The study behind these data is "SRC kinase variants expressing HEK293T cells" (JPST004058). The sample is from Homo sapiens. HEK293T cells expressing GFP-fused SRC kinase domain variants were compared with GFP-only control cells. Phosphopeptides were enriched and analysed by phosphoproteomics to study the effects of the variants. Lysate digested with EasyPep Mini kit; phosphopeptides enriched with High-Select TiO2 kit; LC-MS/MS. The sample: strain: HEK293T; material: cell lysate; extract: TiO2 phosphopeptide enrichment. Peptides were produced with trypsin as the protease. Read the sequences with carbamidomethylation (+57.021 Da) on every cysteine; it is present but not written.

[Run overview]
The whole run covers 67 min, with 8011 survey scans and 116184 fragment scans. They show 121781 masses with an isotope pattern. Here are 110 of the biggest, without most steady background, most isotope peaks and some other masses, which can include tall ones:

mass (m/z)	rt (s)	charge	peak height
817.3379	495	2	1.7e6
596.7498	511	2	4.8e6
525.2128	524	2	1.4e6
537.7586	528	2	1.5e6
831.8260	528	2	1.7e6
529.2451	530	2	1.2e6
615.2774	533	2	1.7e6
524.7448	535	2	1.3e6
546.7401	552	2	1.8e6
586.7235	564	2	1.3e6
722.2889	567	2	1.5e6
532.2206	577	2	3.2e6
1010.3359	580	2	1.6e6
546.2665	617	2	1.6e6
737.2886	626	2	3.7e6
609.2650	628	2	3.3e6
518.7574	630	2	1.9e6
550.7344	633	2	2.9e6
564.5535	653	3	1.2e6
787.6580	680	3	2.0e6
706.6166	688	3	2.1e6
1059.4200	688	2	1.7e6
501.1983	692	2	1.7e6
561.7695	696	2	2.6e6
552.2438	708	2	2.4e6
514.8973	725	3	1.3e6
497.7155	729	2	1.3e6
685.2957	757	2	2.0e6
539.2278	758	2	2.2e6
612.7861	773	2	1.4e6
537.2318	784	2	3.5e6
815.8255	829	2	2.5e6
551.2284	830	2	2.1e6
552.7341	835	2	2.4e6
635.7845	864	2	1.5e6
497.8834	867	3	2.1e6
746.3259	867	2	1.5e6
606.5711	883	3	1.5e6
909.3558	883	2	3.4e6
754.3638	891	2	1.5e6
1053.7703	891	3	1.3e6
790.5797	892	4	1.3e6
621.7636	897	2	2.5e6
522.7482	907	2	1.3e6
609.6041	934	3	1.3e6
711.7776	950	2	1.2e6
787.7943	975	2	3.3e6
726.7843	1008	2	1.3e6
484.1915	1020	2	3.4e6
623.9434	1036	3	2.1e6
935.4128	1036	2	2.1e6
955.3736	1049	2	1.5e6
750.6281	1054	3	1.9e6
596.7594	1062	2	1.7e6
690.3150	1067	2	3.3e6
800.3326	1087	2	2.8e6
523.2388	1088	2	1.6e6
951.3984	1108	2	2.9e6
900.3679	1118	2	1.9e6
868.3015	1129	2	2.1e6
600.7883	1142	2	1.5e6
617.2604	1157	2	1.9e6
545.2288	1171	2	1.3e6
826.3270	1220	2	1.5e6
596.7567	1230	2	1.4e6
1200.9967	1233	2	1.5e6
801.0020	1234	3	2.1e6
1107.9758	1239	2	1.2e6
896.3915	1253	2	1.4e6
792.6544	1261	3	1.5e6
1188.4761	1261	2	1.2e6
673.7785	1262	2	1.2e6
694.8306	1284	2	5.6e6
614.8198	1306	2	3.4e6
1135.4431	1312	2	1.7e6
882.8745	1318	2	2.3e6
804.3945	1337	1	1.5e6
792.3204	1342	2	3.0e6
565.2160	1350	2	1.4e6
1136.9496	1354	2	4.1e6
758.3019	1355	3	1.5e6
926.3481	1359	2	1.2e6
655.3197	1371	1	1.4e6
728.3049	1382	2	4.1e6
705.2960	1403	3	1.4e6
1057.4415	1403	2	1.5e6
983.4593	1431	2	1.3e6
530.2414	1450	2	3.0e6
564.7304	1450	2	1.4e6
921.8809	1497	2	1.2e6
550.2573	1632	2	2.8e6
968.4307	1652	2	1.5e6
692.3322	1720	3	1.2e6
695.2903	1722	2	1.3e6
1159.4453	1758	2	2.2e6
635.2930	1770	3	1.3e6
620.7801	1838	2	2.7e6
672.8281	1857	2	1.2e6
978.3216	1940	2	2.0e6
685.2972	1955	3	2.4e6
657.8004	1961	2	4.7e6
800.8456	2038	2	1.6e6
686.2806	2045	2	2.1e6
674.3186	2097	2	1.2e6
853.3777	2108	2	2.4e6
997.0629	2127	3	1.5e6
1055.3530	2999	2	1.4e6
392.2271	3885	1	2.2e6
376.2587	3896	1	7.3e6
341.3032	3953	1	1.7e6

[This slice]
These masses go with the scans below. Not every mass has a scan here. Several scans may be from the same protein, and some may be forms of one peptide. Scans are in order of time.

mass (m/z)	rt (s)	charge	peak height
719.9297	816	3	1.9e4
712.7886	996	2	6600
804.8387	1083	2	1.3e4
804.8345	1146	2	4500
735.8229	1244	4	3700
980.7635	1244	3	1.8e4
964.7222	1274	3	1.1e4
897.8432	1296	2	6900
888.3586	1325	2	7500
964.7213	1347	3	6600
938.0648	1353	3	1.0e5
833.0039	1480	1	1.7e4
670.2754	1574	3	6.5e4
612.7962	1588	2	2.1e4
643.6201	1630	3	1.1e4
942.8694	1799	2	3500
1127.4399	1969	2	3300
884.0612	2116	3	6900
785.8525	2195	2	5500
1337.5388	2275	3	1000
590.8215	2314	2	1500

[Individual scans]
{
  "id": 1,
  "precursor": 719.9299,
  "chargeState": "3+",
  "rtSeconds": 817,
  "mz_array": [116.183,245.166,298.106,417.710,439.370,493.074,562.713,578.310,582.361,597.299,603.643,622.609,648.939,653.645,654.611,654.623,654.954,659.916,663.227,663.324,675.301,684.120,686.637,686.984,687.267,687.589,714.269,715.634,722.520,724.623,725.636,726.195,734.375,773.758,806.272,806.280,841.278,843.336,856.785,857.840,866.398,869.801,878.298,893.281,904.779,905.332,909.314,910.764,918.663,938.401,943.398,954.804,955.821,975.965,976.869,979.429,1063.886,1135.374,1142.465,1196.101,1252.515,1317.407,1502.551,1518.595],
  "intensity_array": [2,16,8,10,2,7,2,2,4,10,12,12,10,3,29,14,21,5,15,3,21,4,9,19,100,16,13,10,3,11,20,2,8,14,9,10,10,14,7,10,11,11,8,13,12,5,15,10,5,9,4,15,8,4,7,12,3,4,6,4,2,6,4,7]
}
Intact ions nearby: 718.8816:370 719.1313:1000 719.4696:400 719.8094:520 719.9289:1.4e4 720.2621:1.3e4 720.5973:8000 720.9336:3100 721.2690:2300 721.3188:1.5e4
Marked peaks: y5 = 597.30 | y11++ = 663.23 | y15++ = 904.78 | b11 = 1317.41 | b15++ = 893.28 | y8-H2O = 938.40 | y16-H3PO4++ = 905.33 | prec-H3PO4+++ = 687.27
ID: HIVSNDS[Phospho]S[Phospho]DSDDESHEPK
Assignment confidence: very weak
Other contenders: HIVSNDS[Phospho]SDS[Phospho]DDESHEPK (very weak); HIVS[Phospho]NDSSDS[Phospho]DDESHEPK (very weak); HIVSNDSS[Phospho]DS[Phospho]DDESHEPK (very weak)
The fragments leave the site open.
From: Cytosolic phospholipase A2 (PLA2G4A, P47712), if the peptide is right

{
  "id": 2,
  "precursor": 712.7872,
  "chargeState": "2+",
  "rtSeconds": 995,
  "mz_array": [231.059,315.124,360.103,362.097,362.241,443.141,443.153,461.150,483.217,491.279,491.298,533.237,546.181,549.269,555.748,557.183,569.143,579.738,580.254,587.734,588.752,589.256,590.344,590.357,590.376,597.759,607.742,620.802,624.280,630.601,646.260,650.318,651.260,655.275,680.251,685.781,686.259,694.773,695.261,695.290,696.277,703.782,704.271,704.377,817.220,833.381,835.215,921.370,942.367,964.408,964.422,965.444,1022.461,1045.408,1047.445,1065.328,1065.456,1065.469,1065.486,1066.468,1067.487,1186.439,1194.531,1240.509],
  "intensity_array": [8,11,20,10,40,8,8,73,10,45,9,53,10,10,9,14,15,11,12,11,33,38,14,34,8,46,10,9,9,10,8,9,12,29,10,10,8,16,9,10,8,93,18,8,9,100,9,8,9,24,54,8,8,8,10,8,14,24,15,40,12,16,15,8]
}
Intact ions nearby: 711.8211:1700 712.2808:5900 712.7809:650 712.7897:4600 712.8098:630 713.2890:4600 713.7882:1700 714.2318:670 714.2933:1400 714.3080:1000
Marked peaks: y3 +SKK = 362.24 | y4 +E = 491.28 | y5 +V = 590.36 | y6 +Y[Phospho] = 833.38 | y7 +M = 964.42 | y8 +T = 1065.47 | y8++ = 533.24 | y9 +E = 1194.53 | y9++ = 597.76 | y10++ +D = 655.28 | b2 +DD = 231.06 | b3 +E = 360.10 | b4 +T = 461.15 | b6 +MY[Phospho] = 835.22 | y8-H2O = 1047.45 | y9-H2O++ = 588.75 | y9-NH3++ = 589.26 | y10-H2O++ = 646.26 | b4-H2O = 443.14 | b6-H2O = 817.22 | prec-H2O++ = 703.78 | prec-NH3++ = 704.27
ID: DDETMY[Phospho]VESKK
Assignment confidence: very strong
Other contenders: none found
From: Actin-related protein 2/3 complex subunit 2 (ARPC2, O15144)

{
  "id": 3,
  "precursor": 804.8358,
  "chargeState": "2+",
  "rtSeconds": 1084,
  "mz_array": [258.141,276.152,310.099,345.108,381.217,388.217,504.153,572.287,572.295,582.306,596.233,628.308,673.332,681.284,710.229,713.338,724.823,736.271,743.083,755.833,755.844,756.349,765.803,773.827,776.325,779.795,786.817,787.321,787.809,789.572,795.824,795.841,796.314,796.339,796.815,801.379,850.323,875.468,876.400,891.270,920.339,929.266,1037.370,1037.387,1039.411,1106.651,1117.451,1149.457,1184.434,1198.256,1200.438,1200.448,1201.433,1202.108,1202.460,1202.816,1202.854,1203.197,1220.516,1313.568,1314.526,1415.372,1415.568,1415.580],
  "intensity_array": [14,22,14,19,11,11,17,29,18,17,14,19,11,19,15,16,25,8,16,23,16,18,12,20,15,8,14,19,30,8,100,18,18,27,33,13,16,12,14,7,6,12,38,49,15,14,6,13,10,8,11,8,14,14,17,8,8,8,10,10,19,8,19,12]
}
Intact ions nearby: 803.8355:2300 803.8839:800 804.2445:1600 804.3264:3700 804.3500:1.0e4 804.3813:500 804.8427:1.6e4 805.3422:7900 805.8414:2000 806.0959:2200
Marked peaks: y8 = 1037.39 | y9 +Y = 1200.45 | y12++ +HTL = 776.33 | b5 = 572.29 | b6 +T = 673.33 | prec-H3PO4++ = 755.84 | prec-H2O++ = 795.82 | prec-NH3++ = 796.31 | prec-H3PO4++ 13C = 756.35 | prec-NH3++ 13C = 796.82
ID: GHTLYTSDY[Phospho]TNEK
Assignment confidence: strong
Other contenders: none found
From: Rho GTPase-activating protein 12 (ARHGAP12, Q8IWW6)

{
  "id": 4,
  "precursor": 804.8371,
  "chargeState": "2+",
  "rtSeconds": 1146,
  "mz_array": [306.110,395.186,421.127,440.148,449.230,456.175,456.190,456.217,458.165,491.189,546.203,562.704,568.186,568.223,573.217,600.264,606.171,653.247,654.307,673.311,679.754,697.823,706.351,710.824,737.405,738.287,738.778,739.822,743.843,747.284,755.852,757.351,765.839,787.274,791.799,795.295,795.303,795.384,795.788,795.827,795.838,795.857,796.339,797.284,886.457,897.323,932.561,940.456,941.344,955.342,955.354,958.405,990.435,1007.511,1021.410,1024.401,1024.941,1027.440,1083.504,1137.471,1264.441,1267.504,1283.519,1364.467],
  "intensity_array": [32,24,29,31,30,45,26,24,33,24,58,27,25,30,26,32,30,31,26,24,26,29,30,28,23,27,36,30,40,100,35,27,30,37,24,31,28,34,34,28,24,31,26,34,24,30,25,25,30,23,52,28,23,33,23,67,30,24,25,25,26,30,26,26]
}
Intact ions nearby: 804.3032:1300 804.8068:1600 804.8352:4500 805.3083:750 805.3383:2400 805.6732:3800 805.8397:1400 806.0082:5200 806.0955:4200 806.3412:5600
Marked peaks: y5 = 654.31 | b8 = 955.35 | prec-H3PO4++ = 755.85 | prec-H2O++ = 795.83
ID: GHTLY[Phospho]TSDYTNEK
Assignment confidence: weak
Other contenders: GHTLYT[Phospho]SDYTNEK (very weak)
The fragments leave the site open.
From: Rho GTPase-activating protein 12 (ARHGAP12, Q8IWW6), if the peptide is right

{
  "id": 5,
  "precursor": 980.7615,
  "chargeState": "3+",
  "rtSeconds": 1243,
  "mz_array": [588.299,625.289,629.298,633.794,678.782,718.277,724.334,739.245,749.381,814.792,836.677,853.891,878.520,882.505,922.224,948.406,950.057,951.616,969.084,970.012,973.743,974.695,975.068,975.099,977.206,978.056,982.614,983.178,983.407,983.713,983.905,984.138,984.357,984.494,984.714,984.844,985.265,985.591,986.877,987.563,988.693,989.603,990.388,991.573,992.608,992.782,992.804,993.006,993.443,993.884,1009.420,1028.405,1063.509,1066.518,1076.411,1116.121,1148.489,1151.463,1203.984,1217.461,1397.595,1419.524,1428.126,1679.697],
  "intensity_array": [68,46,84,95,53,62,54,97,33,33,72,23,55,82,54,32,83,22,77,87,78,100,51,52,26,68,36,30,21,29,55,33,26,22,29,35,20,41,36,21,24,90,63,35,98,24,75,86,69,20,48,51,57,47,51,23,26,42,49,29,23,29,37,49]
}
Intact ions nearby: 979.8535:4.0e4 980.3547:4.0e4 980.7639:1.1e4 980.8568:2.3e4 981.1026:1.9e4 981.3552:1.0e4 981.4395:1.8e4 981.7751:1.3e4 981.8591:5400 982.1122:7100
Marked peaks: y6 = 749.38 | y15++ = 853.89 | b5 = 588.30 | b9 = 1076.41 | b13++ = 718.28 | b25++ = 1397.60 | b11-NH3 = 1217.46 | prec-NH3+++ = 975.10
ID: RGPNYTSGY[Phospho]GTNSELSNPSETESERK
Assignment confidence: very weak
Other contenders: RGPNY[Phospho]TSGYGTNSELSNPSETESERK (very weak)
The fragments leave the site open.
From: RNA-binding protein FXR1 (FXR1, P51114), if the peptide is right

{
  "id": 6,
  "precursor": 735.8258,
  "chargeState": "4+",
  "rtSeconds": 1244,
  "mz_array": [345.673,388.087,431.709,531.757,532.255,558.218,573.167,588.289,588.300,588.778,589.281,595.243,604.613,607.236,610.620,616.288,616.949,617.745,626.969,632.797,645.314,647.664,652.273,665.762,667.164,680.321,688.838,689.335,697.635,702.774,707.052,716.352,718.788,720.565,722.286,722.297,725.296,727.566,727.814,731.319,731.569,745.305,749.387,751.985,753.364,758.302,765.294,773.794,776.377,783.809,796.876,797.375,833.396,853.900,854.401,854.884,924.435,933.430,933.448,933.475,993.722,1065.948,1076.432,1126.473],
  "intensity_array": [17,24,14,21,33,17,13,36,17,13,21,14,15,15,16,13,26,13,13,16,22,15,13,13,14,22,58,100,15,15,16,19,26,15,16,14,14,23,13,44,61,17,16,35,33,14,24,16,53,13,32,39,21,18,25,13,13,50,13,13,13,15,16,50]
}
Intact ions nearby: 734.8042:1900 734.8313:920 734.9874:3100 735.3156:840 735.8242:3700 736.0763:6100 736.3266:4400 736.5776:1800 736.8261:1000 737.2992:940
Marked peaks: y6 = 749.39 | y9++ +PSE = 531.76 | y10++ +N = 588.78 | y12++ +LS = 688.84 | y13++ +E = 753.36 | y14++ +S = 796.88 | y15++ +N = 853.90 | y19+++ = 722.30 | y20++ +S = 1126.47 | b5 = 588.29 | b6 +T = 689.34 | b7 +S = 776.38 | b8 +G = 833.40 | b9 +Y[Phospho] = 1076.43 | b11++ +GT = 617.75 | y12-NH3++ = 680.32 | b10-H2O++ = 558.22 | b12-H2O++ = 665.76 | b14-H2O++ = 773.79 | prec-H2O++++ = 731.32 | prec-NH3++++ = 731.57 | y14++ 13C = 797.38 | y15++ 13C = 854.40
ID: RGPNYTSGY[Phospho]GTNSELSNPSETESERK
Assignment confidence: strong
Other contenders: none found
From: RNA-binding protein FXR1 (FXR1, P51114)

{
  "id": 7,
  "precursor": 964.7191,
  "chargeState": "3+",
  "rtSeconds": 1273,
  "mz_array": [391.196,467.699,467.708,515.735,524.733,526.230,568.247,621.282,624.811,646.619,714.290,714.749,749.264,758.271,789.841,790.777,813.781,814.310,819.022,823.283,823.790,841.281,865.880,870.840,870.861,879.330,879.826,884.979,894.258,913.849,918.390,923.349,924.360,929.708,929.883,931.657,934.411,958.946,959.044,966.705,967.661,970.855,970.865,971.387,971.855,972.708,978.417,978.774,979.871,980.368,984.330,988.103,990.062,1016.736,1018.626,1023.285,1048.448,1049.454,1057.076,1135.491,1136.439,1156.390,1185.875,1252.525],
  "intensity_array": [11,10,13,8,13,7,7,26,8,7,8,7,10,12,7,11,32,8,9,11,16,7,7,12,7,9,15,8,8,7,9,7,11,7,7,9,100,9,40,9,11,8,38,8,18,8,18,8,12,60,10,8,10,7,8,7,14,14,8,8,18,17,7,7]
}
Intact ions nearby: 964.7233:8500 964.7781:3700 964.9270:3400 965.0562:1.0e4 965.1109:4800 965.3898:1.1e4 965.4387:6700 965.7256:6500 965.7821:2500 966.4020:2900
Marked peaks: y3 +SER = 391.20 | y5 +TE = 621.28 | y8 +PSE = 934.41 | y8++ = 467.71 | y9 +N = 1048.45 | y9++ = 524.73 | y10 +S = 1135.49 | y10++ = 568.25 | y14++ = 789.84 | b9 = 1156.39 | b12++ +GTN = 714.75 | b13++ +S = 758.27 | b15++ +EL = 879.33 | b17++ +SN = 979.87 | b20++ +PSE = 1136.44 | y9-H2O++ = 515.74 | b13-H2O++ = 749.26 | b14-H2O++ = 813.78 | b16-H2O++ = 913.85 | b17-H2O++ = 970.87 | prec-NH3+++ = 959.04 | b15++ 13C = 879.83 | y9 13C = 1049.45
ID: RGPNY[Phospho]TSGY[Phospho]GTNSELSNPSETESER
Assignment confidence: moderate
Other contenders: none found
From: RNA-binding protein FXR1 (FXR1, P51114), if the peptide is right

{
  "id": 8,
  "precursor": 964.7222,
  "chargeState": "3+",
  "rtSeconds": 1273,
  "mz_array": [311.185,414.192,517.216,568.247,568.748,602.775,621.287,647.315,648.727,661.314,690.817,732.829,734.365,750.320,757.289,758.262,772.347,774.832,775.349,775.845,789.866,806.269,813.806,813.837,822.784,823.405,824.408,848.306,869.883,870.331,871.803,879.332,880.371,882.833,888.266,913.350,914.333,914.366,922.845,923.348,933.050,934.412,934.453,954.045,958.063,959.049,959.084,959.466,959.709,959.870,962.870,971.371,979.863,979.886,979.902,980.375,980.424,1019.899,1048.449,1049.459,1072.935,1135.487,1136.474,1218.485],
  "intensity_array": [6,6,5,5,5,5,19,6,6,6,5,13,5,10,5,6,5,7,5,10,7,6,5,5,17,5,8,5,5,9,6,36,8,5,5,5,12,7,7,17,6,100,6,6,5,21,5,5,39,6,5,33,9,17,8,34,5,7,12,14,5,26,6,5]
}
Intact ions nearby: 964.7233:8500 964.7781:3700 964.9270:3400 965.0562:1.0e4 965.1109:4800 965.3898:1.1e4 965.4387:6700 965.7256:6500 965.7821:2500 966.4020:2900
Marked peaks: y5 = 621.29 | y6 +E = 750.32 | y8 +PS = 934.41 | y9 +N = 1048.45 | y10 +S = 1135.49 | y10++ = 568.25 | y13++ +SEL = 732.83 | b3 +RGP = 311.19 | b8 = 913.35 | b13++ = 758.26 | b14++ +E = 822.78 | b15++ +L = 879.33 | b16++ +S = 922.85 | b17++ +N = 979.86 | b11-H2O++ = 648.73 | b15-H2O++ = 870.33 | b16-NH3++ = 914.33 | b17-NH3++ = 971.37 | b18-NH3++ = 1019.90 | prec-NH3+++ = 959.05 | y10++ 13C = 568.75 | y9 13C = 1049.46
ID: RGPNY[Phospho]TSGY[Phospho]GTNSELSNPSETESER
Assignment confidence: moderate
Other contenders: none found
From: RNA-binding protein FXR1 (FXR1, P51114), if the peptide is right

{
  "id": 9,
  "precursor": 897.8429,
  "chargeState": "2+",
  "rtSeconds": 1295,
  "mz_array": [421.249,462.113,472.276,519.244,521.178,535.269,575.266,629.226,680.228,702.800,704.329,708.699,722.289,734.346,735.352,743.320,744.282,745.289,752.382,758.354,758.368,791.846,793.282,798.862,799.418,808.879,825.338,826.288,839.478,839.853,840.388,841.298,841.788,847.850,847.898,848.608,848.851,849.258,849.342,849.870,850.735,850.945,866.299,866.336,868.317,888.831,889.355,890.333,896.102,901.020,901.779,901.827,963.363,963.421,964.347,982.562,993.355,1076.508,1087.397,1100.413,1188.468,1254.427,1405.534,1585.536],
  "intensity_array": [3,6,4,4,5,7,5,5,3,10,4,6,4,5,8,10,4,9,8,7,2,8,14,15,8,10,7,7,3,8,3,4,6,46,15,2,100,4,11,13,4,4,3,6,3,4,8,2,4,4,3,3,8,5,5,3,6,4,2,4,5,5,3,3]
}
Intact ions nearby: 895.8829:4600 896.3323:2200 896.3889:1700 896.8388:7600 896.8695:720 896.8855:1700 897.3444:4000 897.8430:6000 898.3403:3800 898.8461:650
Marked peaks: y3 +MY[Phospho]K = 521.18 | y6 +EES = 866.30 | y7 +P = 963.36 | y8 +H = 1100.41 | y13++ = 841.30 | b12 = 1405.53 | b7-H3PO4 = 734.35 | prec-H3PO4++ = 848.85 | prec-H2O++ = 888.83 | int. SMY[Phospho] = 462.11
ID: LPSSET[Phospho]HPEESMY[Phospho]K
Assignment confidence: moderate
Other contenders: LPS[Phospho]SETHPEESMY[Phospho]K (very weak); LPSS[Phospho]ETHPEESMY[Phospho]K (very weak)
The fragments leave the site open.
From: TBC1 domain family member 16 (TBC1D16, Q8TBP0)

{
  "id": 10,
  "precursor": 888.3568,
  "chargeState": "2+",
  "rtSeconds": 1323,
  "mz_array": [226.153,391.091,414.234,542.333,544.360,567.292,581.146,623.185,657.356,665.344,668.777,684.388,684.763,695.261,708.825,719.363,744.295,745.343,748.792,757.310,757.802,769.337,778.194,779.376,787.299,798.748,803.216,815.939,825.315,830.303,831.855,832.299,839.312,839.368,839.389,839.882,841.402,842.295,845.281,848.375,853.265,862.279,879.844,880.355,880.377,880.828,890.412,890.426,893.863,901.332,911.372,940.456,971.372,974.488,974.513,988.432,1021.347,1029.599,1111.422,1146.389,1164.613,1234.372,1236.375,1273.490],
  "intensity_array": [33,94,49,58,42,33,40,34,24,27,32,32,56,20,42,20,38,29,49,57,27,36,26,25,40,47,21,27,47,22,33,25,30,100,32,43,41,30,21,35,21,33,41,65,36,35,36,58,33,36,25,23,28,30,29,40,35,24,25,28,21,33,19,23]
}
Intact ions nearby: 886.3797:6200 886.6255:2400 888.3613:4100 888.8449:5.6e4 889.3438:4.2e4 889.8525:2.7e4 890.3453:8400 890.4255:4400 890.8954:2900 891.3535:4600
Marked peaks: y5 = 542.33 | y6 +D = 657.36 | y11++ = 757.31 | b5 = 803.22 | b8 +CRD = 1234.37 | y10-NH3++ = 668.78 | y11-NH3++ = 748.79 | prec-H3PO4++ = 839.37 | prec-NH3++ = 879.84
ID: FDCHY[Phospho]CRDPLQGK
Assignment confidence: strong
Other contenders: none found
From: Four and a half LIM domains protein 1 (FHL1, Q13642)

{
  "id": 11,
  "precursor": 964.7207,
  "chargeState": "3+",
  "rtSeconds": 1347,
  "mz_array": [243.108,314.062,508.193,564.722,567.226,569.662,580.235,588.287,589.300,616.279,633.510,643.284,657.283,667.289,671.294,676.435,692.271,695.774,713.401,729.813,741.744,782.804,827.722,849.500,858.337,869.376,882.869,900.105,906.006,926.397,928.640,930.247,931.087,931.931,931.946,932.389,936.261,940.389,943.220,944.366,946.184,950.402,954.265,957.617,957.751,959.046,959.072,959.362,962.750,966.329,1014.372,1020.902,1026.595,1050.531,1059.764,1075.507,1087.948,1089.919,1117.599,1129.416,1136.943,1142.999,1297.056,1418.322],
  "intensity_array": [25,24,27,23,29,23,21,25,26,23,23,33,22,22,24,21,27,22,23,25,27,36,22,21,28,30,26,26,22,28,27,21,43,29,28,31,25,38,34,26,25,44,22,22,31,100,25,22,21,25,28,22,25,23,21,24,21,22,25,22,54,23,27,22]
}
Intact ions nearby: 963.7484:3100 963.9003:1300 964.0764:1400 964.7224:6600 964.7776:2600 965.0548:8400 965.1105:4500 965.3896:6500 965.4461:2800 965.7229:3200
Marked peaks: y8 = 1014.37 | y9++ +N = 564.72 | b5 = 588.29 | b10++ = 567.23 | b14++ = 782.80 | b16++ +LS = 882.87 | b20-NH3++ = 1087.95 | prec-NH3+++ = 959.05
ID: RGPNYTSGY[Phospho]GTNSELSNPSETES[Phospho]ER
Assignment confidence: very weak
Other contenders: RGPNYTSGY[Phospho]GTNSELSNPSET[Phospho]ESER (very weak); RGPNYTSGY[Phospho]GTNSELSNPS[Phospho]ETESER (very weak)
The fragments leave the site open.
From: RNA-binding protein FXR1 (FXR1, P51114), if the peptide is right

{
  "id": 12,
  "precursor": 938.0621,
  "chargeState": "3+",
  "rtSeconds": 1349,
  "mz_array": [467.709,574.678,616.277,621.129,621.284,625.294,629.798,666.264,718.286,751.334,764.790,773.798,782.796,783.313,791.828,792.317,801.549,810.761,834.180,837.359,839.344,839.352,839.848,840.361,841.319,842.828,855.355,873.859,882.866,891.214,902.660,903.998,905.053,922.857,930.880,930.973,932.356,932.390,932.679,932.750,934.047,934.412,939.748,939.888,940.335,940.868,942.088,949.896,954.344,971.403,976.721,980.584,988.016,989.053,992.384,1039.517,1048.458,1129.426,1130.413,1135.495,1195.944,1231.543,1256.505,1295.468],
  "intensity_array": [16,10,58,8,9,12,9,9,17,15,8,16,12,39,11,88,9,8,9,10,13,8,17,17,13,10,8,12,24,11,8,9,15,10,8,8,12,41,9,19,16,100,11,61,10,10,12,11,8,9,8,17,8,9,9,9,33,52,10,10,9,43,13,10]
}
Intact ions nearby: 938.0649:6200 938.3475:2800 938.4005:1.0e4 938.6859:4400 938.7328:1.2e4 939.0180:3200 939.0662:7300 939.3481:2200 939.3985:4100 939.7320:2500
Marked peaks: y5 = 621.28 | y7 +SE = 837.36 | y8 +P = 934.41 | y8++ = 467.71 | y9 +N = 1048.46 | y10 +S = 1135.50 | b13++ = 718.29 | b15++ +EL = 839.35 | b16++ +S = 882.87 | b17++ +N = 939.89 | y11-NH3 = 1231.54 | y11-NH3++ = 616.28 | b12-NH3++ = 666.26 | b14-H2O++ = 773.80 | b16-H2O++ = 873.86 | b17-H2O++ = 930.88 | prec-NH3+++ = 932.39 | b15++ 13C = 839.85
ID: RGPNYTSGY[Phospho]GTNSELSNPSETESER
Assignment confidence: weak
Other contenders: RGPNY[Phospho]TSGYGTNSELSNPSETESER (very weak)
The fragments leave the site open.
From: RNA-binding protein FXR1 (FXR1, P51114)

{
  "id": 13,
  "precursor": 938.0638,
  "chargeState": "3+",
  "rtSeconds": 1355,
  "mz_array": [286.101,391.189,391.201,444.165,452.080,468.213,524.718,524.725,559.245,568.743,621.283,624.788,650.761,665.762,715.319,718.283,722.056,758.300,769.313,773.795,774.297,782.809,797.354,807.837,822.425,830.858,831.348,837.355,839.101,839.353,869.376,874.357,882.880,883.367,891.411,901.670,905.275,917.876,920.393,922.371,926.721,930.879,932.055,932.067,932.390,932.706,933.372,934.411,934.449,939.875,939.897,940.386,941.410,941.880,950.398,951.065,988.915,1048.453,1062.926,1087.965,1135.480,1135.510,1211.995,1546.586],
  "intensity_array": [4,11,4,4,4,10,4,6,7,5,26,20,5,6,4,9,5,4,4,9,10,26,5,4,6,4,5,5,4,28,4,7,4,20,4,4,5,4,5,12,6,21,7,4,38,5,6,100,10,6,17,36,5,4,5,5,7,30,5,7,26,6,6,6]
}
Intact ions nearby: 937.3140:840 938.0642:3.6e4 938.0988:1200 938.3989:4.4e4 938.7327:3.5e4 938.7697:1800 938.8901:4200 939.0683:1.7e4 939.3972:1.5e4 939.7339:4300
Compared with scan 6, this peptide measures about 128.10 Da lighter. Moved by the same mass, divided by the ion's charge: that scan's y6 to 621.28 (y5 here), y10++ to 524.73 (y9++ here), y12++ to 624.79 (y11++ here).
Marked peaks: y3 +SER = 391.19 | y5 +TE = 621.28 | y7 +SE = 837.36 | y8 +P = 934.41 | y9 +N = 1048.45 | y9++ = 524.73 | y10 +S = 1135.48 | y11++ +L = 624.79 | y17++ = 950.40 | b6 = 769.31 | b13++ = 718.28 | b14++ +E = 782.81 | b15++ +L = 839.35 | b16++ +S = 882.88 | b17++ +N = 939.90 | y10-H2O++ = 559.25 | y17-H2O++ = 941.41 | b12-H2O++ = 665.76 | b14-H2O = 1546.59 | b14-H2O++ = 773.80 | b14-NH3++ = 774.30 | b16-NH3++ = 874.36 | b17-H2O++ = 930.88 | prec-H2O+++ = 932.06 | prec-NH3+++ = 932.39
ID: RGPNY[Phospho]TSGYGTNSELSNPSETESER
Assignment confidence: weak
Other contenders: RGPNYTSGY[Phospho]GTNSELSNPSETESER (very weak)
The fragments leave the site open.
From: RNA-binding protein FXR1 (FXR1, P51114)

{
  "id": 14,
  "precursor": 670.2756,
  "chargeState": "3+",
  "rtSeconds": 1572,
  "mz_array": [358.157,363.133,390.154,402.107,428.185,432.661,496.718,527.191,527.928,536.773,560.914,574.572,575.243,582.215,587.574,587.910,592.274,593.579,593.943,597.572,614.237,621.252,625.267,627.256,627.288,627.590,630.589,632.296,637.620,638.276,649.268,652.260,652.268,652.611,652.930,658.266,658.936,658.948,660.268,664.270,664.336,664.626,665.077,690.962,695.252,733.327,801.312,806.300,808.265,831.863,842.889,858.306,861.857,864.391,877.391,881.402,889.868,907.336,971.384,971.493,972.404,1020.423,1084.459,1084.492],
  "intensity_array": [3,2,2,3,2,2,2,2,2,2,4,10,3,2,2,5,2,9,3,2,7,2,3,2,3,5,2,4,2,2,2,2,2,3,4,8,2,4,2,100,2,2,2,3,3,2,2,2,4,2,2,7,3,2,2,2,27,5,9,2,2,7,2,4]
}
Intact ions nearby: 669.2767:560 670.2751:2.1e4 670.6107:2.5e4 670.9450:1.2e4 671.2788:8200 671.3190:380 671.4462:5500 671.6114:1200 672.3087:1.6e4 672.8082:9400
Marked peaks: y4 = 614.24 | y6 +DE = 858.31 | y7 +L = 971.38 | y8 +I = 1084.46 | y9++ +V = 592.27 | y13+++ = 574.57 | y14++ +G = 889.87 | y14+++ = 593.58 | y5-H2O++ = 363.13 | b5-H2O = 428.19 | b7-H2O = 808.27 | b8-H2O = 907.34 | b9-H2O = 1020.42 | prec-H3PO4+++ = 637.62 | prec-H2O+++ = 664.27 | int. GTY[Phospho] = 402.11
ID: ETGGTY[Phospho]HVILDESHY[Phospho]K
Assignment confidence: moderate
Other contenders: ETGGTY[Phospho]HVILDES[Phospho]HYK (very weak)
The fragments leave the site open.
From: General transcription factor IIH subunit 2-like protein (GTF2H2C, Q6P1K8) (or a close relative)

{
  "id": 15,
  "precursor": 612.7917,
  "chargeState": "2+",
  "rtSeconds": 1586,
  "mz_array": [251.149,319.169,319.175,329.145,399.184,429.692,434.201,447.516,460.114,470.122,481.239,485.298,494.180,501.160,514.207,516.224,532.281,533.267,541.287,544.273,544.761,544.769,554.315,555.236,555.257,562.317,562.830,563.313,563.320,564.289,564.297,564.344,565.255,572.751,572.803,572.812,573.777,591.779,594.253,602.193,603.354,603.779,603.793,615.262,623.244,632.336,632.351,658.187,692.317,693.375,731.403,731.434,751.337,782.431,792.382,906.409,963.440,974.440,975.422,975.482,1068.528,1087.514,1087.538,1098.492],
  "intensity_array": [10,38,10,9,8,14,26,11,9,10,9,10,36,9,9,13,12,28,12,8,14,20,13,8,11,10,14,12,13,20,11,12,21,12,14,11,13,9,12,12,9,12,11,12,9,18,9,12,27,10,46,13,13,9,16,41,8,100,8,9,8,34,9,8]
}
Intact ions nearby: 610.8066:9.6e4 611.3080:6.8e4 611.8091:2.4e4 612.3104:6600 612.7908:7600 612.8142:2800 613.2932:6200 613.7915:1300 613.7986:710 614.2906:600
Marked peaks: y3 +GSR = 319.18 | y4 +D = 434.20 | y5 +V = 533.27 | y6 +V = 632.34 | y7 +V = 731.40 | y8 +Y[Phospho] = 974.44 | y9 +L = 1087.51 | y9++ = 544.27 | b2 +HL = 251.15 | b3 +Y[Phospho] = 494.18 | b5 +VV = 692.32 | b7 +VD = 906.41 | b8 +G = 963.44 | prec-H2O++ = 603.79 | int. LY[Phospho]VV = 555.26
ID: HLY[Phospho]VVVDGSR
Assignment confidence: very strong
Other contenders: none found
From: General transcription factor IIH subunit 2-like protein (GTF2H2C, Q6P1K8) (or a close relative)

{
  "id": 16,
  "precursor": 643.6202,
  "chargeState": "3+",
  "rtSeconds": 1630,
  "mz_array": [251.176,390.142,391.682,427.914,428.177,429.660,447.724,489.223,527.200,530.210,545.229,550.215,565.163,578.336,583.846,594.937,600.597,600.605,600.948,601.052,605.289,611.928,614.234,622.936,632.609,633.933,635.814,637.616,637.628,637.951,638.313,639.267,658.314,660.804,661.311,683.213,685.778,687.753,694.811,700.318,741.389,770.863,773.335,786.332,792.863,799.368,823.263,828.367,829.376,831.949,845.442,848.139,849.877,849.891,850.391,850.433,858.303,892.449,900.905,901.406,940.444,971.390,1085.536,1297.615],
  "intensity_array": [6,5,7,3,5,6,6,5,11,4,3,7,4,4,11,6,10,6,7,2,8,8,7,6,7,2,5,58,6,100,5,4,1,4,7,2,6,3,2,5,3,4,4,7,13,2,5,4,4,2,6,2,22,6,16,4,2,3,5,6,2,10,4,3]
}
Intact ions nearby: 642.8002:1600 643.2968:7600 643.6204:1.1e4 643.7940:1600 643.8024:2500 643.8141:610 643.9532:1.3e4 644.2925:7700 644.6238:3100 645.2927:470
Marked peaks: y2 +Y[Phospho]K = 390.14 | y3 +H = 527.20 | y4 +S = 614.23 | y6 +DE = 858.30 | y6++ = 429.66 | y7 +L = 971.39 | y10++ +HVI = 660.80 | y12++ +TY = 792.86 | y14++ +GG = 849.88 | y15+++ +T = 600.61 | b12++ = 658.31 | b5-H2O = 428.18 | b9-H2O = 940.44 | b12-H2O = 1297.62 | prec-H2O+++ = 637.62 | prec-NH3+++ = 637.95
ID: ETGGTYHVILDESHY[Phospho]K
Assignment confidence: very strong
Other contenders: none found
From: General transcription factor IIH subunit 2-like protein (GTF2H2C, Q6P1K8) (or a close relative)

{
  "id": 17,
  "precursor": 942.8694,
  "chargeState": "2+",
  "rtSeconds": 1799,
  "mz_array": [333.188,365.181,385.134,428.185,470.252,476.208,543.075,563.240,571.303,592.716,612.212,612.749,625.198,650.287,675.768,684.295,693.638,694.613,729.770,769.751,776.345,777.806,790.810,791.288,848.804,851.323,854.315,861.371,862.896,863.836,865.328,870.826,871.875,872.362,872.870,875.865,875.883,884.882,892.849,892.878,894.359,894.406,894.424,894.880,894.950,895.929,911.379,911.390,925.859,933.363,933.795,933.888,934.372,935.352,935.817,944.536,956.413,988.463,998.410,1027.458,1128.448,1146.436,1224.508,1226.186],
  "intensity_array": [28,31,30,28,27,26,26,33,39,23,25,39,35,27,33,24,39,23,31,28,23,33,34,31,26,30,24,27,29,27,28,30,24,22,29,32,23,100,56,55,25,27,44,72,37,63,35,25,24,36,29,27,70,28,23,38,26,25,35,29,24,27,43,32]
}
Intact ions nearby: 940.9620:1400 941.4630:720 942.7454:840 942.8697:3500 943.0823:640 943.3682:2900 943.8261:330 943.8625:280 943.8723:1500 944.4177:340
Marked peaks: y2 +WK = 333.19 | y3 +H = 470.25 | y4 +T = 571.30 | y6 +PY[Phospho] = 911.38 | y7 +S = 998.41 | y9 +PE = 1224.51 | y9++ = 612.75 | y13++ = 863.84 | y6-NH3 = 894.36 | b5-H2O = 476.21 | b6-H3PO4 = 563.24
ID: TGFSTS[Phospho]PESPY[Phospho]THWK
Assignment confidence: moderate
Other contenders: TGFS[Phospho]TSPESPY[Phospho]THWK (very weak)
The fragments leave the site open.
From: Protein arginine N-methyltransferase 1 (PRMT1, Q99873)

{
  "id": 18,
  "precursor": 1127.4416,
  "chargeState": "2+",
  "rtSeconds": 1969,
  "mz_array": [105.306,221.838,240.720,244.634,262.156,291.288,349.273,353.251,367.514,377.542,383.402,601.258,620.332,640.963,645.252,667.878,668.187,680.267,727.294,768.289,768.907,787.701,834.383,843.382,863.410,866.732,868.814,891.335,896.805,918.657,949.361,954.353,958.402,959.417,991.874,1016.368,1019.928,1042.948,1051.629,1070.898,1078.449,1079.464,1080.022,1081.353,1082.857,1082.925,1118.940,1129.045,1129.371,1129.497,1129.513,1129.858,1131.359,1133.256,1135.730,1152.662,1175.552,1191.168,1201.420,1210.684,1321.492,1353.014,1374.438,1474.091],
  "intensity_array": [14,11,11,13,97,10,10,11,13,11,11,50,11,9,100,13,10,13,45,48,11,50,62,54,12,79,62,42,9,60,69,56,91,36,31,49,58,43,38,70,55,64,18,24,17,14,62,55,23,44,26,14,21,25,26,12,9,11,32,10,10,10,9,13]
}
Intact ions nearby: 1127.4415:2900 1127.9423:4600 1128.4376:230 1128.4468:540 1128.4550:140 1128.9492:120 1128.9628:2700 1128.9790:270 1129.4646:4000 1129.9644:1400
Marked peaks: y2 +SR = 262.16 | b6 = 768.29 | b7 +W = 954.35 | prec-H3PO4++ = 1078.45 | prec-NH3++ = 1118.94
ID: KDELS[Phospho]DWS[Phospho]LAGEDDRDSR
Assignment confidence: weak
Other contenders: none found
From: RNA-binding protein FXR1 (FXR1, P51114), if the peptide is right

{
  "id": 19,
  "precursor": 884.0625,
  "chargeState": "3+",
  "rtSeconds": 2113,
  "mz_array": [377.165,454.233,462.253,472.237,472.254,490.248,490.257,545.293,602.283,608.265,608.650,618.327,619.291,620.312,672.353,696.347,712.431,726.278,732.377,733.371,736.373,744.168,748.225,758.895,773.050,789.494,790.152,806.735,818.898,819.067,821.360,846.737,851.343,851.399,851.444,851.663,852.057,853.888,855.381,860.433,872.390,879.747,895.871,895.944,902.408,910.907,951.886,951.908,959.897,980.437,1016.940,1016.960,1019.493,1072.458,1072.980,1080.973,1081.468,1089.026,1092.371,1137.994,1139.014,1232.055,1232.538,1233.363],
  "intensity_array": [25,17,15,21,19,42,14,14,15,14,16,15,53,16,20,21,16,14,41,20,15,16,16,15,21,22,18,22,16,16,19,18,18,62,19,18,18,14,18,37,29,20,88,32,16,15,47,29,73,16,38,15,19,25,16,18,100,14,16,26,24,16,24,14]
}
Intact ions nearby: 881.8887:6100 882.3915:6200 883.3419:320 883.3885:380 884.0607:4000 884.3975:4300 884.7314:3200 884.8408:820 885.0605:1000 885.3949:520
Marked peaks: y4 = 490.26 | y15++ = 895.87 | y21+++ = 821.36 | b4 = 377.17 | b5 +L = 490.25 | b6 +E = 619.29 | b7 +I = 732.38 | b8 +Q = 860.43 | b15++ = 818.90 | b17++ +S[Phospho]D = 959.90 | b19++ +IE = 1080.97 | y4-H2O = 472.25 | y5-NH3 = 602.28 | b5-H2O = 472.24 | b17-H3PO4++ = 910.91 | b19-NH3++ = 1072.46 | a5 = 462.25 | prec-H3PO4+++ = 851.40
ID: STSTLEIQPSRAS[Phospho]PTS[Phospho]DIESVER
Assignment confidence: very weak
Other contenders: STSTLEIQPSRAS[Phospho]PT[Phospho]SDIESVER (very weak); STSTLEIQPS[Phospho]RAS[Phospho]PTSDIESVER (very weak); STSTLEIQPSRAS[Phospho]PTSDIES[Phospho]VER (very weak)
The fragments leave the site open.
From: DDB1- and CUL4-associated factor 5 (DCAF5, Q96JK2), if the peptide is right

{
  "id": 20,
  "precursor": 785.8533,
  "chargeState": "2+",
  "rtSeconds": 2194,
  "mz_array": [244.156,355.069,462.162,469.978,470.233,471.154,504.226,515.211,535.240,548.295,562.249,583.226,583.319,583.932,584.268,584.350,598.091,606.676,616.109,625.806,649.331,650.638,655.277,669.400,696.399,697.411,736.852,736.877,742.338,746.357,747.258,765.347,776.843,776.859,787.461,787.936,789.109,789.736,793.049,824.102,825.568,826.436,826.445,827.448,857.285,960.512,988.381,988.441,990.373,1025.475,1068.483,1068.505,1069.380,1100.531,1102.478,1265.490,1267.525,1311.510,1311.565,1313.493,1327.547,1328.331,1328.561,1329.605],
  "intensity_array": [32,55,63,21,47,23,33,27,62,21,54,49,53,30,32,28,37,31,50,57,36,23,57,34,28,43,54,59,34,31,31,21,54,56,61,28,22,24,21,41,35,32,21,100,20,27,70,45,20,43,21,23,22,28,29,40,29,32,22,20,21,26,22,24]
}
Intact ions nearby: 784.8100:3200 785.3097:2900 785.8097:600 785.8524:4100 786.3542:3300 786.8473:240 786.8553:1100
Marked peaks: y6 = 988.38 | y9 +PEL = 1327.55 | y10++ +R = 742.34 | b4 = 470.23 | b5 +L = 583.32 | b6 +L = 696.40 | b8 +EY[Phospho] = 1068.48 | b9 +Y[Phospho] = 1311.51 | y5-H2O = 857.29 | y9-H2O++ = 655.28 | prec-H3PO4++ = 736.85 | prec-H2O++ = 776.84 | int. EY[Phospho]Y[Phospho] = 616.11 | y9 13C = 1328.56
ID: SRPELLEY[Phospho]Y[Phospho]IK
Assignment confidence: very strong
Other contenders: none found
From: E3 ubiquitin/ISG15 ligase TRIM25 (TRIM25, Q14258)

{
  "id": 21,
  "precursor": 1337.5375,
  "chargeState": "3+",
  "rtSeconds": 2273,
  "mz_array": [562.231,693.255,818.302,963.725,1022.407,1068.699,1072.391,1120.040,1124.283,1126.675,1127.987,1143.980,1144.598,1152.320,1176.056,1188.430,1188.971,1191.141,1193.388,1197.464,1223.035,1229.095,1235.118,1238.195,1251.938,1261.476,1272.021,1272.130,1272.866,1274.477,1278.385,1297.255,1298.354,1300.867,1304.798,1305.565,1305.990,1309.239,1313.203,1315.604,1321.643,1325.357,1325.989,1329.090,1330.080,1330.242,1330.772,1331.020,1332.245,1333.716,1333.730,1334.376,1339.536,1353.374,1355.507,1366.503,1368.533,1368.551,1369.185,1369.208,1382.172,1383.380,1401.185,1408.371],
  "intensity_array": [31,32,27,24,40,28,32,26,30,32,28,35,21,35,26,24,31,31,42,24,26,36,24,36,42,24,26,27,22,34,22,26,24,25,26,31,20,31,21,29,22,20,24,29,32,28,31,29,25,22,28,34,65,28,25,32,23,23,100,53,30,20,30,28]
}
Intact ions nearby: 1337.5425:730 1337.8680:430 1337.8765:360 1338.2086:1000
Marked peaks: no ion series assigned
ID: no reliable match

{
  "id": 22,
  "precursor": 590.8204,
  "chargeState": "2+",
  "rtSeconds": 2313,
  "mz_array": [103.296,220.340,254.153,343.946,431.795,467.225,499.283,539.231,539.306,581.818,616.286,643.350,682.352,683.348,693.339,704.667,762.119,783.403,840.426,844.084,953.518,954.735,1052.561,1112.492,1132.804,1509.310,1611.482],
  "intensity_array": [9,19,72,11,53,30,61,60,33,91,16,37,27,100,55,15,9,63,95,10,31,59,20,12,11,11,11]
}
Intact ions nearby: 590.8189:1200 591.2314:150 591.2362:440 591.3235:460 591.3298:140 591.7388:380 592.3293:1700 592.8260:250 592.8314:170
Marked peaks: y6 = 682.35 | y7 +T = 783.40 | y8 +G = 840.43 | y9 +I = 953.52 | y10 +V = 1052.56 | b5 = 499.28 | b7 +GS = 643.35 | prec-H2O++ = 581.82
ID: QVIGTGSFFPK
Assignment confidence: very strong
Other contenders: none found
From: Four and a half LIM domains protein 1 (FHL1, Q13642)

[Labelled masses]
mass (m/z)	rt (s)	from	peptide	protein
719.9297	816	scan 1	HIVSNDS[Phospho]S[Phospho]DSDDESHEPK (only a guess)	PLA2G4A, if the peptide is right
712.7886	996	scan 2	DDETMY[Phospho]VESKK	ARPC2
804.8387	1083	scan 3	GHTLYTSDY[Phospho]TNEK	ARHGAP12
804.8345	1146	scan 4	GHTLY[Phospho]TSDYTNEK (only a guess)	ARHGAP12, if the peptide is right
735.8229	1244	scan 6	RGPNYTSGY[Phospho]GTNSELSNPSETESERK	FXR1
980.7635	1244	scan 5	RGPNYTSGY[Phospho]GTNSELSNPSETESERK (only a guess)	FXR1, if the peptide is right
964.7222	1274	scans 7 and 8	RGPNY[Phospho]TSGY[Phospho]GTNSELSNPSETESER (uncertain)	FXR1, if the peptide is right
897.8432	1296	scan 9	LPSSET[Phospho]HPEESMY[Phospho]K (site uncertain)	TBC1D16
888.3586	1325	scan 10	FDCHY[Phospho]CRDPLQGK	FHL1
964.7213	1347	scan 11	RGPNYTSGY[Phospho]GTNSELSNPSETES[Phospho]ER (only a guess)	FXR1, if the peptide is right
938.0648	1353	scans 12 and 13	RGPNYTSGY[Phospho]GTNSELSNPSETESER (site uncertain)	FXR1
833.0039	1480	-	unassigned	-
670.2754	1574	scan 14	ETGGTY[Phospho]HVILDESHY[Phospho]K (site uncertain)	GTF2H2C (or a close relative)
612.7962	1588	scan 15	HLY[Phospho]VVVDGSR	GTF2H2C (or a close relative)
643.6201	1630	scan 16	ETGGTYHVILDESHY[Phospho]K	GTF2H2C (or a close relative)
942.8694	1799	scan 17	TGFSTS[Phospho]PESPY[Phospho]THWK (site uncertain)	PRMT1
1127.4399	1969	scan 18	KDELS[Phospho]DWS[Phospho]LAGEDDRDSR (uncertain)	FXR1, if the peptide is right
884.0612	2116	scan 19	STSTLEIQPSRAS[Phospho]PTS[Phospho]DIESVER (only a guess)	DCAF5, if the peptide is right
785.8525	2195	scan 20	SRPELLEY[Phospho]Y[Phospho]IK	TRIM25
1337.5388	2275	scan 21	unassigned	-
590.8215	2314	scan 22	QVIGTGSFFPK	FHL1

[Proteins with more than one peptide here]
- Scans 6, 12 and 13: 2 peptides of RNA-binding protein FXR1 (FXR1, P51114). These scans cover residues 391-416 of its 621 residues. Scans 5, 7, 8, 11 and 18 may belong here too.
- Scans 10 and 22: 2 peptides of Four and a half LIM domains protein 1 (FHL1, Q13642). These scans cover residues 5-17 and 134-144 of its 323 residues.
- Scans 14, 15 and 16: 2 peptides of General transcription factor IIH subunit 2-like protein (GTF2H2C, Q6P1K8). These scans cover residues 60-69 and 214-229 of its 395 residues. Each could also come from a close relative.